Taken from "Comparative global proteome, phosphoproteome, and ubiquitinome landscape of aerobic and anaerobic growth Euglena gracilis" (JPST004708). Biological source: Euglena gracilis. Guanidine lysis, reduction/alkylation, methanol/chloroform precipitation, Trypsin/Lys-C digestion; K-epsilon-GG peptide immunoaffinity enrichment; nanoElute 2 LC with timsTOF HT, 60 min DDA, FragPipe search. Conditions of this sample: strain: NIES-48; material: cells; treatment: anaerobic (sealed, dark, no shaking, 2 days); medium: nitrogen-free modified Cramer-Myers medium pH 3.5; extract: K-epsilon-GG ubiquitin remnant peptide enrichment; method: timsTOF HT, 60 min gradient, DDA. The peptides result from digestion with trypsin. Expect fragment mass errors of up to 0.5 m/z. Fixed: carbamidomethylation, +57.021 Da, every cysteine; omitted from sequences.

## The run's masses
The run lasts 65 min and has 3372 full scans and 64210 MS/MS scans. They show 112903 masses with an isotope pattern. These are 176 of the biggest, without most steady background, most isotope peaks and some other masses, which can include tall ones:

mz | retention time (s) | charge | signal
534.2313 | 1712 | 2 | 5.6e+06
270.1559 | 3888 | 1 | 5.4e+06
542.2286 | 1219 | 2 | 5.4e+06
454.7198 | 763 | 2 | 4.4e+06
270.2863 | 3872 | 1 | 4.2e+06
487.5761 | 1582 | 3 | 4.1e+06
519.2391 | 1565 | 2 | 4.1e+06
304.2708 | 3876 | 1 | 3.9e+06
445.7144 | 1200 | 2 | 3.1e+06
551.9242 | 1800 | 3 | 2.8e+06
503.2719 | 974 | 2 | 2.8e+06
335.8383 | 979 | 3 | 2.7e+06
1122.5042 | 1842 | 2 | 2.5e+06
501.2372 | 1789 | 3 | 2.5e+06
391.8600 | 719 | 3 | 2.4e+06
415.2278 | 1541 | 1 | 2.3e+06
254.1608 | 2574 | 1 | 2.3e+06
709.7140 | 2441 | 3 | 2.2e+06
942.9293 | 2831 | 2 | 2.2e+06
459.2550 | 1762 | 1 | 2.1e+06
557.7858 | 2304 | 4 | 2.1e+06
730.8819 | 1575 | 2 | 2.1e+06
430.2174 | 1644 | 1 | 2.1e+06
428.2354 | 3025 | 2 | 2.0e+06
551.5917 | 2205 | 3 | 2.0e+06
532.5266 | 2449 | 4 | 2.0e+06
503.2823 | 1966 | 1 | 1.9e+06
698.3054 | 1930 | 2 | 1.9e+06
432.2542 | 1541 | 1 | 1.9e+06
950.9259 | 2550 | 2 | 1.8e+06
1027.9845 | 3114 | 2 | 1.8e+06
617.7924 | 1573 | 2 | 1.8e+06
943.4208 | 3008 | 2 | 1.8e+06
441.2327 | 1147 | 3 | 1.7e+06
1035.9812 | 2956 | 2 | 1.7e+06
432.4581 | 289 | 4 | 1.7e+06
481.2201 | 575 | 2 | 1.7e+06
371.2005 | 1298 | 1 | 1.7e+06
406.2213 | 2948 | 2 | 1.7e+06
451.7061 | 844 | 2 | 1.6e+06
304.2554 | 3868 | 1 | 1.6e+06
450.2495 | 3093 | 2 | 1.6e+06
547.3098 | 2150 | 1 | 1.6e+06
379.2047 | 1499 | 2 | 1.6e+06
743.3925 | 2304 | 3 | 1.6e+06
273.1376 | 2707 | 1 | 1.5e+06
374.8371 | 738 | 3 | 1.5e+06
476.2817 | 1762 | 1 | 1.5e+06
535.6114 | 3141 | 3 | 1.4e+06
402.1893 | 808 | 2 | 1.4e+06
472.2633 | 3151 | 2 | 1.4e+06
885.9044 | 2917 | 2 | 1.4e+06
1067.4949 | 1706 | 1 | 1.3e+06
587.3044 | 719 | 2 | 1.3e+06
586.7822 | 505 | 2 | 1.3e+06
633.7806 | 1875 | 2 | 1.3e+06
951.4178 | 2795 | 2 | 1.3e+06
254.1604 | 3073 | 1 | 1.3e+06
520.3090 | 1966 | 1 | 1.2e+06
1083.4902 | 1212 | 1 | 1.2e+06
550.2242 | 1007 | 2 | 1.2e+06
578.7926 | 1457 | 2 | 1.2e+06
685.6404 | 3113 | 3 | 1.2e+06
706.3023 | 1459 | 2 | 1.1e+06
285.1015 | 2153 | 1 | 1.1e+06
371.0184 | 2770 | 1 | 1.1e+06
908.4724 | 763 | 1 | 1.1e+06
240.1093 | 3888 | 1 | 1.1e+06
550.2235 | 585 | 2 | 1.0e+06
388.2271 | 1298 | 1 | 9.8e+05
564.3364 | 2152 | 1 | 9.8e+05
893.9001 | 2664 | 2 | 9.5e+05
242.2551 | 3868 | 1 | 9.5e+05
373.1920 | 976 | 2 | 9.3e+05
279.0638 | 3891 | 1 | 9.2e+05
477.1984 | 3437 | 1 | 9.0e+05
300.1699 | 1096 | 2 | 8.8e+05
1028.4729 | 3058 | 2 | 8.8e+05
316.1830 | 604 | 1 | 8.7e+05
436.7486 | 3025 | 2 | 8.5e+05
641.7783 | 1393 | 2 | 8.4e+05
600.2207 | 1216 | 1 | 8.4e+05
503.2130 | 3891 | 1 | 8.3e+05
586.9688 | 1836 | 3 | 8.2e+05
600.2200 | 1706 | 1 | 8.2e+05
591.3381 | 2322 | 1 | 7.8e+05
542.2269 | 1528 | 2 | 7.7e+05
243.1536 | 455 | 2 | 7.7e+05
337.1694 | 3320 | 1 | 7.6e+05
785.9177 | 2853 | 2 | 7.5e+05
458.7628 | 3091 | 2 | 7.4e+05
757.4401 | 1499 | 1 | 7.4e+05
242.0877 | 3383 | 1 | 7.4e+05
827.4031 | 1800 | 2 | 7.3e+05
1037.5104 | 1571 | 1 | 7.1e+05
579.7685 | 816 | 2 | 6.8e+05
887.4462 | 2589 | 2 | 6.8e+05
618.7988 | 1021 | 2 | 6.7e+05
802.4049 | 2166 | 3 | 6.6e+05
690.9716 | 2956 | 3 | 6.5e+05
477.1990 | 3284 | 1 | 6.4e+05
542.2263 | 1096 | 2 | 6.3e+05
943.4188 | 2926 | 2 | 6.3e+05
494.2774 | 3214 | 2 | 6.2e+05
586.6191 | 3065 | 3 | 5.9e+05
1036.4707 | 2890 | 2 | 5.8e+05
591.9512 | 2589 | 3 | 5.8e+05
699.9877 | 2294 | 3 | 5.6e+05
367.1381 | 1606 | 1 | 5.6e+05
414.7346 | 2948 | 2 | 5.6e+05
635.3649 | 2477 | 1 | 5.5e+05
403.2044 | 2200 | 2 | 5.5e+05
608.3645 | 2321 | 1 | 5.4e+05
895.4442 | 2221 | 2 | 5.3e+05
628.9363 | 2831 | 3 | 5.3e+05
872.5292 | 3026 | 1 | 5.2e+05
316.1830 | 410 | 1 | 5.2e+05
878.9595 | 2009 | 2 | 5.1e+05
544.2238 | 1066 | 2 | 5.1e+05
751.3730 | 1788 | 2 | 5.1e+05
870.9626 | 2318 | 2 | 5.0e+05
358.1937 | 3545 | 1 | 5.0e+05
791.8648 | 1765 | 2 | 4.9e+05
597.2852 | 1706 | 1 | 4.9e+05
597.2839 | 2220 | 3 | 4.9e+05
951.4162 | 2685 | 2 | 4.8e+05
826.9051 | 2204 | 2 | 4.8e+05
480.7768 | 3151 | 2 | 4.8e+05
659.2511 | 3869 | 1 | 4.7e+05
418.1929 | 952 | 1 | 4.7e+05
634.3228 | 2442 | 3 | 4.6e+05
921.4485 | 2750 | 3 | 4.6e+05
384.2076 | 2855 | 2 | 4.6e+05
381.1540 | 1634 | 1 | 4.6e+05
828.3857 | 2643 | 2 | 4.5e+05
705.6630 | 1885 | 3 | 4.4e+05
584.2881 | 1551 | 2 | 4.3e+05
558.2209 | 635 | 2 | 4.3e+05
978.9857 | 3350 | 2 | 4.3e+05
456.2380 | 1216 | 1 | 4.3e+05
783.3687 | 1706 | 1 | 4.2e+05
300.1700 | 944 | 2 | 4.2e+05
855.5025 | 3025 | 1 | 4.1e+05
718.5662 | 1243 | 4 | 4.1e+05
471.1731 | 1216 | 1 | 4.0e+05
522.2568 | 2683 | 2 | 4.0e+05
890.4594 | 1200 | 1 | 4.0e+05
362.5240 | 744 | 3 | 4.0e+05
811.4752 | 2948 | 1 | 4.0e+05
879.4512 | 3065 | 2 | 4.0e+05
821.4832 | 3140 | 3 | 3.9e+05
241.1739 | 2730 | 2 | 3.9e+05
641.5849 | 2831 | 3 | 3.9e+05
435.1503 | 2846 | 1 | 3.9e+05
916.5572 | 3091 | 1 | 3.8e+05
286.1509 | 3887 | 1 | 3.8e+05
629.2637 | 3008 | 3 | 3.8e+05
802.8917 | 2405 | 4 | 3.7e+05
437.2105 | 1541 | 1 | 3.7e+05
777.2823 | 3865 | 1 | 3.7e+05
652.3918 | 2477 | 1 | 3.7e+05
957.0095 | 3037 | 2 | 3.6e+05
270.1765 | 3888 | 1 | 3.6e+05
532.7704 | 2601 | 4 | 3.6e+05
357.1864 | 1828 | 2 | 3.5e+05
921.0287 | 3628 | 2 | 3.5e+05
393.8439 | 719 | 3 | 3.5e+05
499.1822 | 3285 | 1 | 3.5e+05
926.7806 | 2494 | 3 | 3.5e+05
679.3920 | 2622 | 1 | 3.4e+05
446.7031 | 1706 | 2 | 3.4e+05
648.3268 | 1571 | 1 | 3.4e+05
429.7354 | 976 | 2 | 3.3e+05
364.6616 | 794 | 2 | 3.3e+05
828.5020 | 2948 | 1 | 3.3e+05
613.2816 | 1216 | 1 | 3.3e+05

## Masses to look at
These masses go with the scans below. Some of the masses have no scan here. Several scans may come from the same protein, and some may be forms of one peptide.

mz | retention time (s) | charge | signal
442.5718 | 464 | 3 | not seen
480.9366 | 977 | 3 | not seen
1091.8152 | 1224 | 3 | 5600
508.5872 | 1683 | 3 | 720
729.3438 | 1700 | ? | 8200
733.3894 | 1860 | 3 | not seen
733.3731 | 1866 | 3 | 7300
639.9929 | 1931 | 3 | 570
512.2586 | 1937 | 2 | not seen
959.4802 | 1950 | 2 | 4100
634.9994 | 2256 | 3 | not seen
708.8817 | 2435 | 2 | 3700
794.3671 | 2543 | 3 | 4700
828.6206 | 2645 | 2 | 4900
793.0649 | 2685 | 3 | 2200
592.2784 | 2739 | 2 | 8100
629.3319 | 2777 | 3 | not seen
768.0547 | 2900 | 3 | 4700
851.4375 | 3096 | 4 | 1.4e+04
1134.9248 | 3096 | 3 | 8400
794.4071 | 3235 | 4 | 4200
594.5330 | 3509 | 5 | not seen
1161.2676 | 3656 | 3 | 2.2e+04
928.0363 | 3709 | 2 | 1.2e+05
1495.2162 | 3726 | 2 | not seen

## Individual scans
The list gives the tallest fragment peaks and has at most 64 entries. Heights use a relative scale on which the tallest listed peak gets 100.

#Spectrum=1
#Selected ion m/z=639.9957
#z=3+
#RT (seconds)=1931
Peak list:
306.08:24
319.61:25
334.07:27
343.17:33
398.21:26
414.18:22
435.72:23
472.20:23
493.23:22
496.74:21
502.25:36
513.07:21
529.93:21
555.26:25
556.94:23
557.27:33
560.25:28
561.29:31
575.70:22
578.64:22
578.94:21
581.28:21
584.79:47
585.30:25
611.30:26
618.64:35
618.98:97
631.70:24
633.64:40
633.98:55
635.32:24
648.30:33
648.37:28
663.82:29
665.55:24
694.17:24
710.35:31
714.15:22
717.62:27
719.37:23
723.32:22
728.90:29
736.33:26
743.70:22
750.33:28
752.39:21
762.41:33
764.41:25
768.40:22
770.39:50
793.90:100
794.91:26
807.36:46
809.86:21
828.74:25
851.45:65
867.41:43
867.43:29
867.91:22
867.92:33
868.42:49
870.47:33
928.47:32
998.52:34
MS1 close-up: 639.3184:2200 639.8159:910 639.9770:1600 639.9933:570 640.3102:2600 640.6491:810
ID: LAM[Oxidation]SAM[Oxidation]LGLEVQSHITGK, fairly confident
Source protein: Chloroplast light-harvesting complex I protein (Lhca5, A8HPC6, Euglena gracilis)
Explained peaks: 472.20 b5-H2O+; 555.26 y5+; 584.79 y11++; 633.98 p-H2O+++; 750.33 b7+ or y14++; 752.39 y7-H2O+; 770.39 y7+; 793.90 y15++; 807.36 b8+ or b15++; 867.41 y16++; 998.52 y9+

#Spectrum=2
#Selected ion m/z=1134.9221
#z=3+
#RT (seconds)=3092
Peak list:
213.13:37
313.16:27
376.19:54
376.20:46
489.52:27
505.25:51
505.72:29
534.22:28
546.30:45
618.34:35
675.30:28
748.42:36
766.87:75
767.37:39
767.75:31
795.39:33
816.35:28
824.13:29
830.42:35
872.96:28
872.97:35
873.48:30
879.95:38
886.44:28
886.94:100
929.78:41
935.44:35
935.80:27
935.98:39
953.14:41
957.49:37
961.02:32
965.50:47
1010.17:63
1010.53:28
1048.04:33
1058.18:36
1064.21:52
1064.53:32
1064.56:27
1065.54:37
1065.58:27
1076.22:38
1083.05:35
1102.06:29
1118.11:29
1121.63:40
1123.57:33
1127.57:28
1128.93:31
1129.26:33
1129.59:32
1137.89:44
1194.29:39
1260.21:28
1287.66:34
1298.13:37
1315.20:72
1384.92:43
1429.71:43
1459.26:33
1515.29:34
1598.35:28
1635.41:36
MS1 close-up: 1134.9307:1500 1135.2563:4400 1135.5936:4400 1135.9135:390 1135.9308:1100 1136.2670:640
ID: VLYLGAASGTTVSHVSDIVGPTGIVYAVEFSHR, fairly confident
Source protein: rRNA 2'-O-methyltransferase fibrillarin (Nop1p, Q9ZSE3, Euglena gracilis)
Explained peaks: 213.13 b2+; 376.19 b3+; 546.30 y4+ or b5+; 675.30 y5+; 766.87 y14++; 816.35 y15++; 824.13 y23+++; 872.97 y16++; 886.94 b18++; 935.98 b19++; 953.14 y28+++; 1010.17 y30+++; 1064.53 y31+++; 1102.06 y32+++; 1129.26 p-H2O+++; 1429.71 y28++ or b29++

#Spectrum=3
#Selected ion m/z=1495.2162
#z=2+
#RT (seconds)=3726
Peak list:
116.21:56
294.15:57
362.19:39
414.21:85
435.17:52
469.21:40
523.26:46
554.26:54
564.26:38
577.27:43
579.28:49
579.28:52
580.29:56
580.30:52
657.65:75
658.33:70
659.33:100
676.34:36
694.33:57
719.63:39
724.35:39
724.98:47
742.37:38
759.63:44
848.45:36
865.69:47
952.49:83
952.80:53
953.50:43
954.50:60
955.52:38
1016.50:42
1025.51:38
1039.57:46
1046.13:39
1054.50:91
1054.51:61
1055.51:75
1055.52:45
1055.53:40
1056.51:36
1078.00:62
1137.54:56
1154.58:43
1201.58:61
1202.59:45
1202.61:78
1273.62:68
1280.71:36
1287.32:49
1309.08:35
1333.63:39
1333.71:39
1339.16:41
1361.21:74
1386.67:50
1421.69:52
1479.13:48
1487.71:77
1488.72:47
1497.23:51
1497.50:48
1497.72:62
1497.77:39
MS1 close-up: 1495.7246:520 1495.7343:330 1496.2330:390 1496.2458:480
ID: no reliable match

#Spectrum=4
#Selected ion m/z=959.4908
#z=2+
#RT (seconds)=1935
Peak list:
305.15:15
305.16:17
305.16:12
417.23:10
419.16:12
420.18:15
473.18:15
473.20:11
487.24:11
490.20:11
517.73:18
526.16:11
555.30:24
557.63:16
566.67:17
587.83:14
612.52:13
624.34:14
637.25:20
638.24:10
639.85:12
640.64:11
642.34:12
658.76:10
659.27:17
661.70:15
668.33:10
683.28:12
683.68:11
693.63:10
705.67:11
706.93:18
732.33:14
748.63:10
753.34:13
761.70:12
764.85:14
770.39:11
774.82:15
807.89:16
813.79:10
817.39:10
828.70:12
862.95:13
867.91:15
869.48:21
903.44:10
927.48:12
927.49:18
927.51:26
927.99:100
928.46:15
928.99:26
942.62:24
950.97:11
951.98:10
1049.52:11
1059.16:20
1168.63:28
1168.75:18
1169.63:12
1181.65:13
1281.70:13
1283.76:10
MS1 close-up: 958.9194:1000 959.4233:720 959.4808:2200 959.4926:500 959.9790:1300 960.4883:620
ID: LAM[Oxidation]SAM[Oxidation]LGLEVQSHITGK, confident
Source protein: Chloroplast light-harvesting complex I protein (Lhca5, A8HPC6, Euglena gracilis)
Explained peaks: 305.16 y3+; 419.16 b4+; 490.20 b5+; 555.30 y5+; 624.34 y6-H2O+; 637.25 b6+; 638.24 b6+ 13C; 642.34 y6+; 732.33 b7-H2O+; 753.34 y7-NH3+; 770.39 y7+; 869.48 y8+; 1049.52 b10+; 1168.63 y11+; 1281.70 y12+

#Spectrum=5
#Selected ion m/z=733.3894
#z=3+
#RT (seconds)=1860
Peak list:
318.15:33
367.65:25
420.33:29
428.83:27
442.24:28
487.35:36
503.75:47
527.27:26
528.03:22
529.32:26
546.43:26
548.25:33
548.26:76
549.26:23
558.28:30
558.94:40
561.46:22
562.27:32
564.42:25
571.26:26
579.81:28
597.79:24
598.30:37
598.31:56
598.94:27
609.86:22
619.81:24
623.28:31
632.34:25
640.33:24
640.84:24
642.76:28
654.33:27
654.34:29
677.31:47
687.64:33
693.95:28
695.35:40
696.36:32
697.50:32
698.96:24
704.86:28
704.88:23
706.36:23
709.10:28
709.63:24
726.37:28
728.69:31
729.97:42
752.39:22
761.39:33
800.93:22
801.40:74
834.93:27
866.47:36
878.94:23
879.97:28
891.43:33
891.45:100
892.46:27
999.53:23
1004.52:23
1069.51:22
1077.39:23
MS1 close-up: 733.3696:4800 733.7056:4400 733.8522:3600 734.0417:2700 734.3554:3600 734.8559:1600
ID: AEQLRPK[GG]EQITLEPFER, confident
Source protein: rRNA 2'-O-methyltransferase fibrillarin (Nop1p, Q9ZSE3, Euglena gracilis)
Explained peaks: 442.24 b4+; 548.26 y4+; 549.26 y4+ 13C; 597.79 b9++; 598.31 b5+; 654.34 b10++; 677.31 y5+; 695.35 b6+; 704.86 b11++; 752.39 y11++ or b12-H2O++; 761.39 b12++; 801.40 y12++; 878.94 y13++; 891.45 y7+; 892.46 y7+ 13C; 999.53 y15++; 1004.52 y8+

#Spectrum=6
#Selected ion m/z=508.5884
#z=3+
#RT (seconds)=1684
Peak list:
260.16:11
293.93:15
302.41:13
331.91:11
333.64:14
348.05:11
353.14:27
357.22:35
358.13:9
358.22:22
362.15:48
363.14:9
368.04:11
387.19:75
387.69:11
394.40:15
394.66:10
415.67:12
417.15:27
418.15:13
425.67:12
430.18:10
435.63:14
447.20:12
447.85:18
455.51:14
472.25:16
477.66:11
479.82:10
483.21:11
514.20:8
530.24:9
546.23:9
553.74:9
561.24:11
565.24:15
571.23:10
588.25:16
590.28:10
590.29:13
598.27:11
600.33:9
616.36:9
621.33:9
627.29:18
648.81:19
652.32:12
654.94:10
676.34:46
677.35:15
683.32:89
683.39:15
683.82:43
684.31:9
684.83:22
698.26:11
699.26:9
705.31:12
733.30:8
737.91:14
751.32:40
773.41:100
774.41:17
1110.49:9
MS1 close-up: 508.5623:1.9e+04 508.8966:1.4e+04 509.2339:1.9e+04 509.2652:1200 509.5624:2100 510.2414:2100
ID: GTADRSYPGFDPLK, confident
Source protein: Chloroplast light-harvesting complex I protein (Lhca5, A8HPC6, Euglena gracilis)
Explained peaks: 260.16 y2+; 357.22 y3+; 358.13 y3+ 13C; 387.19 y7++; 415.67 b8-H2O++; 472.25 y4+; 483.21 b5-H2O+; 571.23 b6-NH3+; 588.25 b6+; 590.29 y10++; 676.34 y6+; 677.35 y6+ 13C; 683.32 y12++; 751.32 b7+; 773.41 y7+; 774.41 y7+ 13C

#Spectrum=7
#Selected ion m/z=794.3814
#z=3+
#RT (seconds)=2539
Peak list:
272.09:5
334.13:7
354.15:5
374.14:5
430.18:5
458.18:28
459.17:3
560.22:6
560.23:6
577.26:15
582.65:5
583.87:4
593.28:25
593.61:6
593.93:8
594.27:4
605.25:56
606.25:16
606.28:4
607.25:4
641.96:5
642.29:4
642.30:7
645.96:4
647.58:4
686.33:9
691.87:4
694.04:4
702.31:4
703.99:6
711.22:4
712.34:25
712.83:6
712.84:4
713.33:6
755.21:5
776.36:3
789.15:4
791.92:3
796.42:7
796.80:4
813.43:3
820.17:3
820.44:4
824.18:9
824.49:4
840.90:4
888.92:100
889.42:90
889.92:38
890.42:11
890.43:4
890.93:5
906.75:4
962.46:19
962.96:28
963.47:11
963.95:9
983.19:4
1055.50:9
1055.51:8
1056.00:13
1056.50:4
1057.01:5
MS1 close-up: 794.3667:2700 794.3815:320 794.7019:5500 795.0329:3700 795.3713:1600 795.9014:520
ID: DGVWFPGAQPPAHLTGEYPADR, fairly confident
Source protein: Chloroplast light-harvesting complex I protein (Lhca5, A8HPC6, Euglena gracilis)
Explained peaks: 458.18 y4+ or b4+; 577.26 a5+ or b11++; 593.28 y17+++; 605.25 b5+; 606.25 b5+ 13C; 702.31 b6+; 712.34 y13++; 776.36 y14++; 888.92 y17++; 962.46 y18++ or b18++; 1056.00 y19++

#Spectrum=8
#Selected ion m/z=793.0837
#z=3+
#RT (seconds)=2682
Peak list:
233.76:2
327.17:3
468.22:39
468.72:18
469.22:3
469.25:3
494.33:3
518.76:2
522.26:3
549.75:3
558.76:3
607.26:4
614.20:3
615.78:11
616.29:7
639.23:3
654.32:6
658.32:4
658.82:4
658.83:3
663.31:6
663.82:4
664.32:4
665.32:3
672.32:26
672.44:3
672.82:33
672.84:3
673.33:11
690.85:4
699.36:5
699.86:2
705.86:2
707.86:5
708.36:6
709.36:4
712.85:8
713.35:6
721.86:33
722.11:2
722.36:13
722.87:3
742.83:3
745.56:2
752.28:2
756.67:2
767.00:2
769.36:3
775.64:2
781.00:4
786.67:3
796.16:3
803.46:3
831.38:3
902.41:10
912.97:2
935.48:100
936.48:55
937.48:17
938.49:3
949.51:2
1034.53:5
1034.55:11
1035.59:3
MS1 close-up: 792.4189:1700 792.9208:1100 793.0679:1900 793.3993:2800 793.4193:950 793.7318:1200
ID: GK[GG]SEDSLATLNLVPGVSVYGEK, fairly confident
Source protein: rRNA 2'-O-methyltransferase fibrillarin (Nop1p, Q9ZSE3, Euglena gracilis)
Explained peaks: 468.22 y9++; 615.78 b11++; 672.82 b12++; 721.86 b13++; 831.38 b7+; 902.41 b8+; 935.48 y9+; 936.48 y9+ 13C; 1034.55 y10+; 1035.59 y10+ 13C

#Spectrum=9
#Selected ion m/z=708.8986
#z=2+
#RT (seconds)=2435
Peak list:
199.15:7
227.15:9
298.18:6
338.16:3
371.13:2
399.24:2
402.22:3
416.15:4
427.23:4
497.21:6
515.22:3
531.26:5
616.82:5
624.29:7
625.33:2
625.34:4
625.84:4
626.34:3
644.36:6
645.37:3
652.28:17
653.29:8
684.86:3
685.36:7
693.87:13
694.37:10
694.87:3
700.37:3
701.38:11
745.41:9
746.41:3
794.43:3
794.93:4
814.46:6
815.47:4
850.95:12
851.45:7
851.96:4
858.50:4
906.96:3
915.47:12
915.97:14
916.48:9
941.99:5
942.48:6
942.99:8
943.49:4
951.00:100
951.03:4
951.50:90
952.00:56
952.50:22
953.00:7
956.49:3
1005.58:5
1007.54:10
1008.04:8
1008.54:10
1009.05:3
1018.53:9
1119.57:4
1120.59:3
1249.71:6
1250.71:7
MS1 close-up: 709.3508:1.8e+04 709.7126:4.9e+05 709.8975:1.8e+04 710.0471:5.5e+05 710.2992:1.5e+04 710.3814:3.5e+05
ID: LALTGM[Oxidation]LGLEVQR, fairly confident
Source protein: Chloroplast light-harvesting complex I protein (Lhca5, A8HPC6, Euglena gracilis)
Explained peaks: 298.18 b3+; 371.13 a4+; 399.24 b4+; 402.22 y3+; 531.26 y4+; 616.82 y11++; 644.36 y5+; 645.37 y5+ 13C; 652.28 y12++; 701.38 y6+; 745.41 a8+; 814.46 y7+; 815.47 y7+ 13C; 858.50 a9+; 1018.53 y9+; 1119.57 y10+; 1120.59 y10+ 13C

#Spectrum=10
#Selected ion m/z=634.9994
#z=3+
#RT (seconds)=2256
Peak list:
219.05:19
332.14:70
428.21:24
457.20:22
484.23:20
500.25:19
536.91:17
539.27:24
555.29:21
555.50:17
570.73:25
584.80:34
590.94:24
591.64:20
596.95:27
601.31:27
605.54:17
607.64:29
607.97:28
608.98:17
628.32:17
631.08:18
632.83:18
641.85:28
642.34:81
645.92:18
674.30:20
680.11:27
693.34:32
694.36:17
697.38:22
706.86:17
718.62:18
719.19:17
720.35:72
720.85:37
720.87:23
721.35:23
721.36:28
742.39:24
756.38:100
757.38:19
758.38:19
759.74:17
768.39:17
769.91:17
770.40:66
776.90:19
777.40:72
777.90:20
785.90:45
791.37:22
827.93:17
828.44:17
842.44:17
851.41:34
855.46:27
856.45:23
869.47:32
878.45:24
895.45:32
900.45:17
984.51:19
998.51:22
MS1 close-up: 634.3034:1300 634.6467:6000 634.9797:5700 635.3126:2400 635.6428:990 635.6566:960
ID: LAM[Oxidation]SAMLGLEVQSHITGK at M+1, confident
Source protein: Chloroplast light-harvesting complex I protein (Lhca5, A8HPC6, Euglena gracilis)
Explained peaks: 332.14 b3+; 555.29 y5+; 584.80 y11++; 631.08 b12++; 642.34 y6+; 674.30 b13++; 706.86 y13++; 742.39 y14++; 770.40 y7+; 785.90 y15++; 791.37 b8+; 869.47 y8+; 878.45 b17++; 895.45 y17++; 998.51 y9+

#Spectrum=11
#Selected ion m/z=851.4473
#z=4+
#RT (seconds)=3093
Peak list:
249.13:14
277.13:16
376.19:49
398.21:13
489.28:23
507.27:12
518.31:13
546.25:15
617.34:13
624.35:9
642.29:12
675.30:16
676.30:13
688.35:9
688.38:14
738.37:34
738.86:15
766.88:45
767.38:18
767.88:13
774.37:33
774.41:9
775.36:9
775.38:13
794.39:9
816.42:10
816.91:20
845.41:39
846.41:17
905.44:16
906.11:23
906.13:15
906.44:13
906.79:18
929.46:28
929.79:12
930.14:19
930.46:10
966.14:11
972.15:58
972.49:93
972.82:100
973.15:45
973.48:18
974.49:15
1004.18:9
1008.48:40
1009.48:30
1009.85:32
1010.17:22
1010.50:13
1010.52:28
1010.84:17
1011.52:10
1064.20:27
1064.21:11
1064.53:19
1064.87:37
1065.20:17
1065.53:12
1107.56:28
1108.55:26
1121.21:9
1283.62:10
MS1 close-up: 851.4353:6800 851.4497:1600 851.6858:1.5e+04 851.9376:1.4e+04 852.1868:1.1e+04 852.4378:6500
The same neutral mass as scan 2, in a different charge state and at about the same time. Shared peaks include that scan's b3+, y5+, y14++, y15++, y30+++ and y31+++.
ID: VLYLGAASGTTVSHVSDIVGPTGIVYAVEFSHR, confident
Source protein: rRNA 2'-O-methyltransferase fibrillarin (Nop1p, Q9ZSE3, Euglena gracilis)
Explained peaks: 376.19 b3+; 489.28 b4+; 546.25 y4+; 617.34 b6+; 675.30 y5+; 688.38 b7+; 738.37 y13++; 766.88 y14++; 774.37 y6+; 816.42 y15++; 845.41 y7+; 846.41 y7+ 13C; 906.11 y26+++; 972.49 y29+++; 1008.48 y8+; 1009.48 y8+ 13C; 1009.85 y30+++; 1064.53 y31+++; 1107.56 y9+

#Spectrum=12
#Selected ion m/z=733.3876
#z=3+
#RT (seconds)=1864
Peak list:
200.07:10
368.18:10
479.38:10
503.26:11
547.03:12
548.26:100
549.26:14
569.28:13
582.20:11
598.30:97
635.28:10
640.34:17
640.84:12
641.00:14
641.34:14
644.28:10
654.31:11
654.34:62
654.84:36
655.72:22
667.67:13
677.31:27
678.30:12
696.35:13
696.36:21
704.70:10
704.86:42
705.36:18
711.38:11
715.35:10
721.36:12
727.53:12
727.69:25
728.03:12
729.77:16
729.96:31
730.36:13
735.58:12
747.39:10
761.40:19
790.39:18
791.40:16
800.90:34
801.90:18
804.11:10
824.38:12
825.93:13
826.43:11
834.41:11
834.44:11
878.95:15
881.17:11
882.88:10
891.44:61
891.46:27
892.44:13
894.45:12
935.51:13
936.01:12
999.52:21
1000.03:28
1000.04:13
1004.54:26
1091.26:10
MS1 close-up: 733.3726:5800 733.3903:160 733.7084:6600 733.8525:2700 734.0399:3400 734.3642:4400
The same precursor as scan 5 and at about the same time. Recurring here: scan 5's b11++, b12++, y4+, y5+, y7+, y8+, y12++ and y13++.
ID: AEQLRPK[GG]EQITLEPFER, confident
Source protein: rRNA 2'-O-methyltransferase fibrillarin (Nop1p, Q9ZSE3, Euglena gracilis)
Explained peaks: 503.26 y8++; 548.26 y4+; 549.26 y4+ 13C; 598.30 b5+; 654.34 b10++; 677.31 y5+; 704.86 b11++; 727.69 p-H2O+++; 761.40 b12++; 790.39 y6+; 800.90 y12++; 825.93 b13++; 878.95 y13++; 891.44 y7+; 935.51 y14++; 1000.03 y15++; 1004.54 y8+

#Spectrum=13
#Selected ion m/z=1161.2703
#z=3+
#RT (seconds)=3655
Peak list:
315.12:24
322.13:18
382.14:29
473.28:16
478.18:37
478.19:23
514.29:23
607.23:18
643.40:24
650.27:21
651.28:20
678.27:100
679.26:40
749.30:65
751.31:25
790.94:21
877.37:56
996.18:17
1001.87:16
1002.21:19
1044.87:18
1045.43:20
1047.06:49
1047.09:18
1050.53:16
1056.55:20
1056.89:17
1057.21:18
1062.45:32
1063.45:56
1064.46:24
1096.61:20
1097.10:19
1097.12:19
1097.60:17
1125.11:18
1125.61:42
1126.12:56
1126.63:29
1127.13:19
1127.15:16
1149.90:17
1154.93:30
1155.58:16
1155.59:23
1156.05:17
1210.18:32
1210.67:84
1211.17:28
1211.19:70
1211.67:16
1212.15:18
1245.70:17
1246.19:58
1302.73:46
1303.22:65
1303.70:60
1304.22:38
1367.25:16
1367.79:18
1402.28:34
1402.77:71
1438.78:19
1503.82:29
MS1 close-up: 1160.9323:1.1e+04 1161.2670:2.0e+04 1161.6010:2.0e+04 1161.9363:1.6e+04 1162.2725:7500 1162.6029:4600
ID: GAWYEAAQNAGIGVN[Deamidated]EVAVFTAAYGVVEVARGLK, doubtful; alternatively GAWYEAAQN[Deamidated]AGIGVNEVAVFTAAYGVVEVARGLK, doubtful; alternatively GAWYEAAQNAGIGVNEVAVFTAAYGVVEVARGLK at M+1, doubtful; alternatively GAWYEAAQ[Deamidated]NAGIGVNEVAVFTAAYGVVEVARGLK, doubtful
Source protein: Chloroplast light-harvesting complex I protein (Lhca5, A8HPC6, Euglena gracilis), if the peptide is right
Explained peaks for the leading candidate: 315.12 b3+; 473.28 y4+; 478.18 b4+; 514.29 y10++; 607.23 b5+; 643.40 y6+; 650.27 a6+; 678.27 b6+; 679.26 b6+ 13C; 749.30 b7+; 790.94 y15++; 877.37 b8+; 1002.21 y30+++; 1045.43 b10-NH3+; 1056.55 y31+++; 1062.45 b10+; 1097.10 y21++; 1125.61 y22++; 1155.59 p-H2O+++; 1210.67 y24++; 1246.19 y25++; 1303.22 y26++; 1367.25 y27++; 1402.77 y28++; 1503.82 b15+

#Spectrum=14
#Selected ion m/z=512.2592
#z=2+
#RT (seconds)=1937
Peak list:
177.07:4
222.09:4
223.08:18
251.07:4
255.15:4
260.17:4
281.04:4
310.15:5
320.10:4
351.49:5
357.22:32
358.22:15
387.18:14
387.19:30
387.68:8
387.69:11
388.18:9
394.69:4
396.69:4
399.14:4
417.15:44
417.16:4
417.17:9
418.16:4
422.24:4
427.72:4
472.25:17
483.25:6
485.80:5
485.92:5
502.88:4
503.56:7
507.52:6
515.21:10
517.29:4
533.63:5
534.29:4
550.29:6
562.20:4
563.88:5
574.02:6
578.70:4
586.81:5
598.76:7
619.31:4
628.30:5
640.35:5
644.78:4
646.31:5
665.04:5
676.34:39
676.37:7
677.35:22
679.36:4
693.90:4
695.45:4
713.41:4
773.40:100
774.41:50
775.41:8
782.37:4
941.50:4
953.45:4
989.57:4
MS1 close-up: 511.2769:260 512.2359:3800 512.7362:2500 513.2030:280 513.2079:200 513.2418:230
Relative to scan 6, the neutral mass is about 500.24 Da lighter. The peaks in common include that scan's y2+, y3+, y4+, y6+ and y7+. Moved by the same mass: scan 6's b7+ to 251.07 (b2+ here).
ID: SYPGFDPLK, fairly confident
Source protein: Chloroplast light-harvesting complex I protein (Lhca5, A8HPC6, Euglena gracilis)
Explained peaks: 223.08 a2+; 251.07 b2+; 260.17 y2+; 310.15 y5++; 320.10 a3+; 357.22 y3+; 387.69 y7++; 472.25 y4+; 534.29 b5-H2O+; 619.31 y5+; 676.34 y6+; 773.40 y7+; 774.41 y7+ 13C

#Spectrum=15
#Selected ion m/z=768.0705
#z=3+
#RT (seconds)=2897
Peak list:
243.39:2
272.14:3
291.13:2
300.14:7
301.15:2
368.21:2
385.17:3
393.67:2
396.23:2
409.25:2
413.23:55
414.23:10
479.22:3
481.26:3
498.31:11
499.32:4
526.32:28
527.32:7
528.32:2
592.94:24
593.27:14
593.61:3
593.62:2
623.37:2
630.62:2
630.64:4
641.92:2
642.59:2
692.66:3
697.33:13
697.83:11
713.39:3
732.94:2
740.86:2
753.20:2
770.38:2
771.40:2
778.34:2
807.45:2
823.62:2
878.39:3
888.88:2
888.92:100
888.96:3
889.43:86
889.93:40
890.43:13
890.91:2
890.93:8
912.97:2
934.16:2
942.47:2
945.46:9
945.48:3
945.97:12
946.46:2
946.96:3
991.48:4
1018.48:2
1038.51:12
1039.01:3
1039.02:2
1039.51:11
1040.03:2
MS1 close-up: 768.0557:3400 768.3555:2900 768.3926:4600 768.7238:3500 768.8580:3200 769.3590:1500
ID: LLWIPNATPPAHLTGEFPGDR, fairly confident
Source protein: Chloroplast light-harvesting complex I protein (Lhca5, A8HPC6, Euglena gracilis)
Explained peaks: 272.14 y2-H2O+; 385.17 a3+; 413.23 b3+; 414.23 b3+ 13C; 498.31 a4+; 526.32 b4+; 527.32 b4+ 13C; 592.94 y17+++; 623.37 b5+; 697.33 y13++; 878.39 y8+; 888.92 y17++; 945.97 y18++; 991.48 y9+; 1038.51 y19++

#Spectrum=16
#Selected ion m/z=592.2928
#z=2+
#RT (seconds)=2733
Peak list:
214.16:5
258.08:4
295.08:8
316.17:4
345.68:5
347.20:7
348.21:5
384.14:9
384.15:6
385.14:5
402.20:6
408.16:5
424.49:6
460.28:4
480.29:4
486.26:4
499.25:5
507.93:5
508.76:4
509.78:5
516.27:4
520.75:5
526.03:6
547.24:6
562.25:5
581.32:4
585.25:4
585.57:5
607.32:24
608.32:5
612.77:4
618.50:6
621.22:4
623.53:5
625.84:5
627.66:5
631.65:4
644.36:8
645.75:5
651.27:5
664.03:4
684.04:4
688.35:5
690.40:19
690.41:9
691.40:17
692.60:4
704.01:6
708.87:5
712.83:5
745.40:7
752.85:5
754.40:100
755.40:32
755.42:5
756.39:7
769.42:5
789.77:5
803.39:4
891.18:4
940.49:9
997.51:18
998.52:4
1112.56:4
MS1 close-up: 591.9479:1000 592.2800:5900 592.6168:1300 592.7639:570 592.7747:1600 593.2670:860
ID: ADGWFM[Oxidation]ISIK, confident
Source protein: rRNA 2'-O-methyltransferase fibrillarin (Nop1p, Q9ZSE3, Euglena gracilis)
Explained peaks: 347.20 y3+; 402.20 a4+; 460.28 y4+; 499.25 y8++; 607.32 y5+; 608.32 y5+ 13C; 754.40 y6+; 755.40 y6+ 13C; 940.49 y7+; 997.51 y8+; 998.52 y8+ 13C; 1112.56 y9+

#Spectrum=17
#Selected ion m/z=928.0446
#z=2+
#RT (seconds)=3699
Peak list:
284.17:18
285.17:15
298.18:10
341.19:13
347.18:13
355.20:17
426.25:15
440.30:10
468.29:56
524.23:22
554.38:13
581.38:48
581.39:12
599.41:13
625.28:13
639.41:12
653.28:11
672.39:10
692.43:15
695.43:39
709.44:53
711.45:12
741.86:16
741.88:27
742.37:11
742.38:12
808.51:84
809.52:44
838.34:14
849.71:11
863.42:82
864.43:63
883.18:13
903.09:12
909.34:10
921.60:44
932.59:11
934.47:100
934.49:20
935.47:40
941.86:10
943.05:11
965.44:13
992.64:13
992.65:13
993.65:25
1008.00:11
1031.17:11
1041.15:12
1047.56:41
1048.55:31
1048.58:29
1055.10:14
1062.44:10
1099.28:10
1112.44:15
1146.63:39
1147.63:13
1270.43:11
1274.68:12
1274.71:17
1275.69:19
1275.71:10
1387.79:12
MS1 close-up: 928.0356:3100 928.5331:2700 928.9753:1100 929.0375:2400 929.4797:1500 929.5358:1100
ID: LGLIALQVIAPLEYWR, confident
Source protein: Chloroplast light-harvesting complex I protein (Lhca5, A8HPC6, Euglena gracilis)
Explained peaks: 284.17 b3+; 440.30 a5+; 468.29 b5+; 524.23 y3+; 581.38 b6+; 653.28 y4+; 692.43 b7-NH3+; 709.44 b7+; 808.51 b8+; 809.52 b8+ 13C; 863.42 y6+; 921.60 b9+; 934.47 y7+; 992.65 b10+; 1047.56 y8+; 1048.55 y8+ 13C; 1146.63 y9+; 1147.63 y9+ 13C; 1274.71 y10+; 1387.79 y11+

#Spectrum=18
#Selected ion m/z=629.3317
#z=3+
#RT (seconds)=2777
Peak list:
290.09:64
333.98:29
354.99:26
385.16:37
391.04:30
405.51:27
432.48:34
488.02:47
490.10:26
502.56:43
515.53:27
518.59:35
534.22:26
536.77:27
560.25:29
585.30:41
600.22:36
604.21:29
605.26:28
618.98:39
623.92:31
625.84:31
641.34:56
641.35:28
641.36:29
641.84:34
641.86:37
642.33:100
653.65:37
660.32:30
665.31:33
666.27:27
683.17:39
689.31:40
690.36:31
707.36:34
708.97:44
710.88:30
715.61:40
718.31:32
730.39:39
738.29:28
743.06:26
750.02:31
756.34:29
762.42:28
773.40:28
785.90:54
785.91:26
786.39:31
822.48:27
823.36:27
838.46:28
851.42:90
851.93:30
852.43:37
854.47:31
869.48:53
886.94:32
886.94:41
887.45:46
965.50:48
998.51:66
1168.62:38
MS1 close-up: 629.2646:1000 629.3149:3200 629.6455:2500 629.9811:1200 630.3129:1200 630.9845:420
Relative to scan 4, this peptide measures about 31.99 Da lighter. Shared peaks include scan 4's y6+, y8+ and y11+.
ID: LAMSAMLGLEVQSHITGK, confident
Source protein: Chloroplast light-harvesting complex I protein (Lhca5, A8HPC6, Euglena gracilis)
Explained peaks: 585.30 y11++; 641.34 y12++; 642.33 y6+; 707.36 y13++; 718.31 b7+; 785.90 y15++; 851.42 y16++; 869.48 y8+; 887.45 y17++; 998.51 y9+; 1168.62 y11+

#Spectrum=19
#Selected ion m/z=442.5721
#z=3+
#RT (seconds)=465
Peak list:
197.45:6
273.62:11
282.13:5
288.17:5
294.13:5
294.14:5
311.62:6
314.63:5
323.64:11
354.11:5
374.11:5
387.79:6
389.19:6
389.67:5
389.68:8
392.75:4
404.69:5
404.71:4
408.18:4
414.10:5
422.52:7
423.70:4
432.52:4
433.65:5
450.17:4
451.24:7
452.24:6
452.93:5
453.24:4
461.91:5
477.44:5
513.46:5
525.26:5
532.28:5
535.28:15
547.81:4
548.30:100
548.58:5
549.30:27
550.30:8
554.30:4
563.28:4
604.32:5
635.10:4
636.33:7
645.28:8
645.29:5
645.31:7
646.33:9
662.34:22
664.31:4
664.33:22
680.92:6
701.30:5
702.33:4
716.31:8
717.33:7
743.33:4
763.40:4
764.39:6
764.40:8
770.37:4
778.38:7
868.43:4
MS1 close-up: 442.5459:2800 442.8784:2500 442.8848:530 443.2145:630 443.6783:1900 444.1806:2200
ID: RHPTATNPYIR, confident
Source protein: 60S large subunit ribosomal protein eL18 (A0A7L5NT31, Euglena gracilis)
Explained peaks: 273.62 b5-NH3++ or b5-H2O++; 282.13 b5++; 288.17 y2+; 294.13 b2+; 323.64 b6-H2O++; 389.68 b7++; 451.24 y3+; 535.28 a5+; 548.30 y4+; 563.28 b5+; 646.33 b6-H2O+; 662.34 y5+; 664.33 b6+; 763.40 y6+; 778.38 b7+

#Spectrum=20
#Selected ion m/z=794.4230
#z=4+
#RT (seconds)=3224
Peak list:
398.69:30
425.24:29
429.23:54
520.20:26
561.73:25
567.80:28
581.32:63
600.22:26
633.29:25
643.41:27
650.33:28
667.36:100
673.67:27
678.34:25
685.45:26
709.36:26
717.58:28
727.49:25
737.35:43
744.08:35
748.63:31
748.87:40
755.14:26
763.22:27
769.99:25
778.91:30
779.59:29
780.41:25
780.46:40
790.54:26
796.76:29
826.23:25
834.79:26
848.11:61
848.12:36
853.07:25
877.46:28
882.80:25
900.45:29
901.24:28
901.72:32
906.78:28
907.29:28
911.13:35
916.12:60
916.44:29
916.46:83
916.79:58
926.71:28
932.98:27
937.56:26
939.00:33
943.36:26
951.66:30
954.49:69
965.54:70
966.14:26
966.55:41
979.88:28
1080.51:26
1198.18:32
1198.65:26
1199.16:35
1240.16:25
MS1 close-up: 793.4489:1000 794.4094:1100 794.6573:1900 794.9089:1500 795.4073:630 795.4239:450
ID: LAM[Oxidation]IGMFGLEVQNHVTAQGPVANLIEHLR, tentative; alternatively LAMIGM[Oxidation]FGLEVQNHVTAQGPVANLIEHLR, tentative
Source protein: Chloroplast light-harvesting complex I protein (Lhca5, A8HPC6, Euglena gracilis)
Explained peaks for the leading candidate: 425.24 y3+; 581.32 y10++; 633.29 b6+; 650.33 y5-NH3+; 667.36 y5+; 709.36 y13++; 779.59 b14++; 780.46 y6+ or b7+; 848.12 y23+++; 877.46 y7-NH3+; 911.13 y25+++; 965.54 y8+; 1198.18 y22++ or b23++

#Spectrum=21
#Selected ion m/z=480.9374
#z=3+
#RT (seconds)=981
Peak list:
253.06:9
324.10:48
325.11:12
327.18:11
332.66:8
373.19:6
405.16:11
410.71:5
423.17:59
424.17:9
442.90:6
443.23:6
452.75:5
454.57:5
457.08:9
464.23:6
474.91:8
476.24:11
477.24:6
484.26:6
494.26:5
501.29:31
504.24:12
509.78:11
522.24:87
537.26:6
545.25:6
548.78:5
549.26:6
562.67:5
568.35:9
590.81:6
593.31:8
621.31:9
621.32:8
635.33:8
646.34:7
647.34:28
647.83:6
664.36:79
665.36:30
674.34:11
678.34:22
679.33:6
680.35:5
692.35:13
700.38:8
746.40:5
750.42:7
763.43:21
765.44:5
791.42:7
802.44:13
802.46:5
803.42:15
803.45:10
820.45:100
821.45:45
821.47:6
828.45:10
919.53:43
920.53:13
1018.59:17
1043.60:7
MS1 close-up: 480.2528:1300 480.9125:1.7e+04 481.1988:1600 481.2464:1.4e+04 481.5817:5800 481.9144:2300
ID: DHAVVVGVYRPTK, confident
Source protein: rRNA 2'-O-methyltransferase fibrillarin (Nop1p, Q9ZSE3, Euglena gracilis)
Explained peaks: 253.06 b2+; 324.10 b3+; 327.18 y3-H2O+; 332.66 y5++; 405.16 b4-H2O+; 410.71 y7++; 423.17 b4+; 424.17 b4+ 13C; 474.91 p-H2O+++; 484.26 y4-NH3+; 494.26 a5+; 501.29 y4+; 504.24 b5-H2O+; 509.78 y9++; 522.24 b5+; 548.78 b10++; 621.31 b6+; 646.34 y5-H2O+; 647.34 y5-NH3+; 647.83 b12++; 664.36 y5+; 665.36 y5+ 13C; 678.34 b7+; 679.33 b7+ 13C; 746.40 y6-NH3+; 763.43 y6+; 802.44 y7-H2O+; 803.42 y7-NH3+; 820.45 y7+; 821.45 y7+ 13C; 919.53 y8+; 920.53 y8+ 13C; 1018.59 y9+

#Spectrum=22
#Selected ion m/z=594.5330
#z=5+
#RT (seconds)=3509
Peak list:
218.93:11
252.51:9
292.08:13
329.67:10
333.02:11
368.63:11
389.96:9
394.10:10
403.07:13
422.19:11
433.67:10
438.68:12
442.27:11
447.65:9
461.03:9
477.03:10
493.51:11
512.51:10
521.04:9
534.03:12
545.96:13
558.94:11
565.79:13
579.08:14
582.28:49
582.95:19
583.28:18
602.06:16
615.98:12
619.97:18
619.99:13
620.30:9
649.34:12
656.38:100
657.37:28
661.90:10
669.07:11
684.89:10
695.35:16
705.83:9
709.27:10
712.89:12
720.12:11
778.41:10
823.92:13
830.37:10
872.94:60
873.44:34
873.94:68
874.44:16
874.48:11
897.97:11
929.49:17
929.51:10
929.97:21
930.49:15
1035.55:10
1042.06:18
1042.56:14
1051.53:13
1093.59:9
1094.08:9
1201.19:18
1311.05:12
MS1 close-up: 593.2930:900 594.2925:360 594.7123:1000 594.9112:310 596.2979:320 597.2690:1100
ID: MRVSEVFHARLSM[Oxidation]LAIVGSIVPELLGK, leaning; alternatively M[Oxidation]RVSEVFHARLSMLAIVGSIVPELLGK, doubtful
Source protein: Chloroplast light-harvesting complex I protein (Lhca5, A8HPC6, Euglena gracilis)
Explained peaks for the leading candidate: 582.28 b15+++; 656.38 y6+; 657.37 y6+ 13C; 661.90 y19+++; 778.41 y15++; 872.94 b15++; 929.97 b16++; 1042.06 b19-H2O++; 1051.53 b19++ or y20-H2O++; 1093.59 y11-H2O+

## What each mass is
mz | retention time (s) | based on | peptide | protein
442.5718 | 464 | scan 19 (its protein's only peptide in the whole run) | RHPTATNPYIR | 60S large subunit ribosomal protein eL18 (A0A7L5NT31) (rests on one peptide)
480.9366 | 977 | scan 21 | DHAVVVGVYRPTK | Nop1p
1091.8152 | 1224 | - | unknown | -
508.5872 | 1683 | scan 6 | GTADRSYPGFDPLK | Lhca5
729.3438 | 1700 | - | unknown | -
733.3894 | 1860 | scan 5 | AEQLRPK[GG]EQITLEPFER | Nop1p
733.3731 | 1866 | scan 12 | AEQLRPK[GG]EQITLEPFER | Nop1p
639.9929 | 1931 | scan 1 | LAM[Oxidation]SAM[Oxidation]LGLEVQSHITGK | Lhca5
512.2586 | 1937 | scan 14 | SYPGFDPLK | Lhca5
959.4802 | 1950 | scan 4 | LAM[Oxidation]SAM[Oxidation]LGLEVQSHITGK | Lhca5
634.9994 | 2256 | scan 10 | LAM[Oxidation]SAMLGLEVQSHITGK at M+1 | Lhca5
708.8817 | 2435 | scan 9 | LALTGM[Oxidation]LGLEVQR | Lhca5
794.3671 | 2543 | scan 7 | DGVWFPGAQPPAHLTGEYPADR | Lhca5
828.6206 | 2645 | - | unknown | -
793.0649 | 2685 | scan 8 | GK[GG]SEDSLATLNLVPGVSVYGEK | Nop1p
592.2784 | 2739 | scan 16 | ADGWFM[Oxidation]ISIK | Nop1p
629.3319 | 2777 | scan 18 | LAMSAMLGLEVQSHITGK | Lhca5
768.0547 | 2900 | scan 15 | LLWIPNATPPAHLTGEFPGDR | Lhca5
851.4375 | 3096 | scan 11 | VLYLGAASGTTVSHVSDIVGPTGIVYAVEFSHR | Nop1p
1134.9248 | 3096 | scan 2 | VLYLGAASGTTVSHVSDIVGPTGIVYAVEFSHR | Nop1p
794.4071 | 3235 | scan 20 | LAM[Oxidation]IGMFGLEVQNHVTAQGPVANLIEHLR (site uncertain) | Lhca5
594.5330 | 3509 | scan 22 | MRVSEVFHARLSM[Oxidation]LAIVGSIVPELLGK (site uncertain) | Lhca5
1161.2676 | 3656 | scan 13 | GAWYEAAQNAGIGVN[Deamidated]EVAVFTAAYGVVEVARGLK (only a guess) | Lhca5, if the peptide is right
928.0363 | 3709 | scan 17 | LGLIALQVIAPLEYWR | Lhca5
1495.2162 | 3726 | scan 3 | unknown | -

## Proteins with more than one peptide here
- Scans 1, 4, 6, 7, 9, 10, 14, 15, 17, 18, 20 and 22: 9 peptides of Chloroplast light-harvesting complex I protein (Lhca5, A8HPC6, Euglena gracilis). These scans cover residues 9-29, 87-102, 142-159, 325-337, 380-401, 418-444, 484-497 and 697-725 of its 926 residues. Scan 13 may belong here too.
- Scans 2, 5, 8, 11, 12, 16 and 21: 5 peptides of rRNA 2'-O-methyltransferase fibrillarin (Nop1p, Q9ZSE3, Euglena gracilis). These scans cover residues 56-77, 124-156, 217-226 and 249-278 of its 281 residues.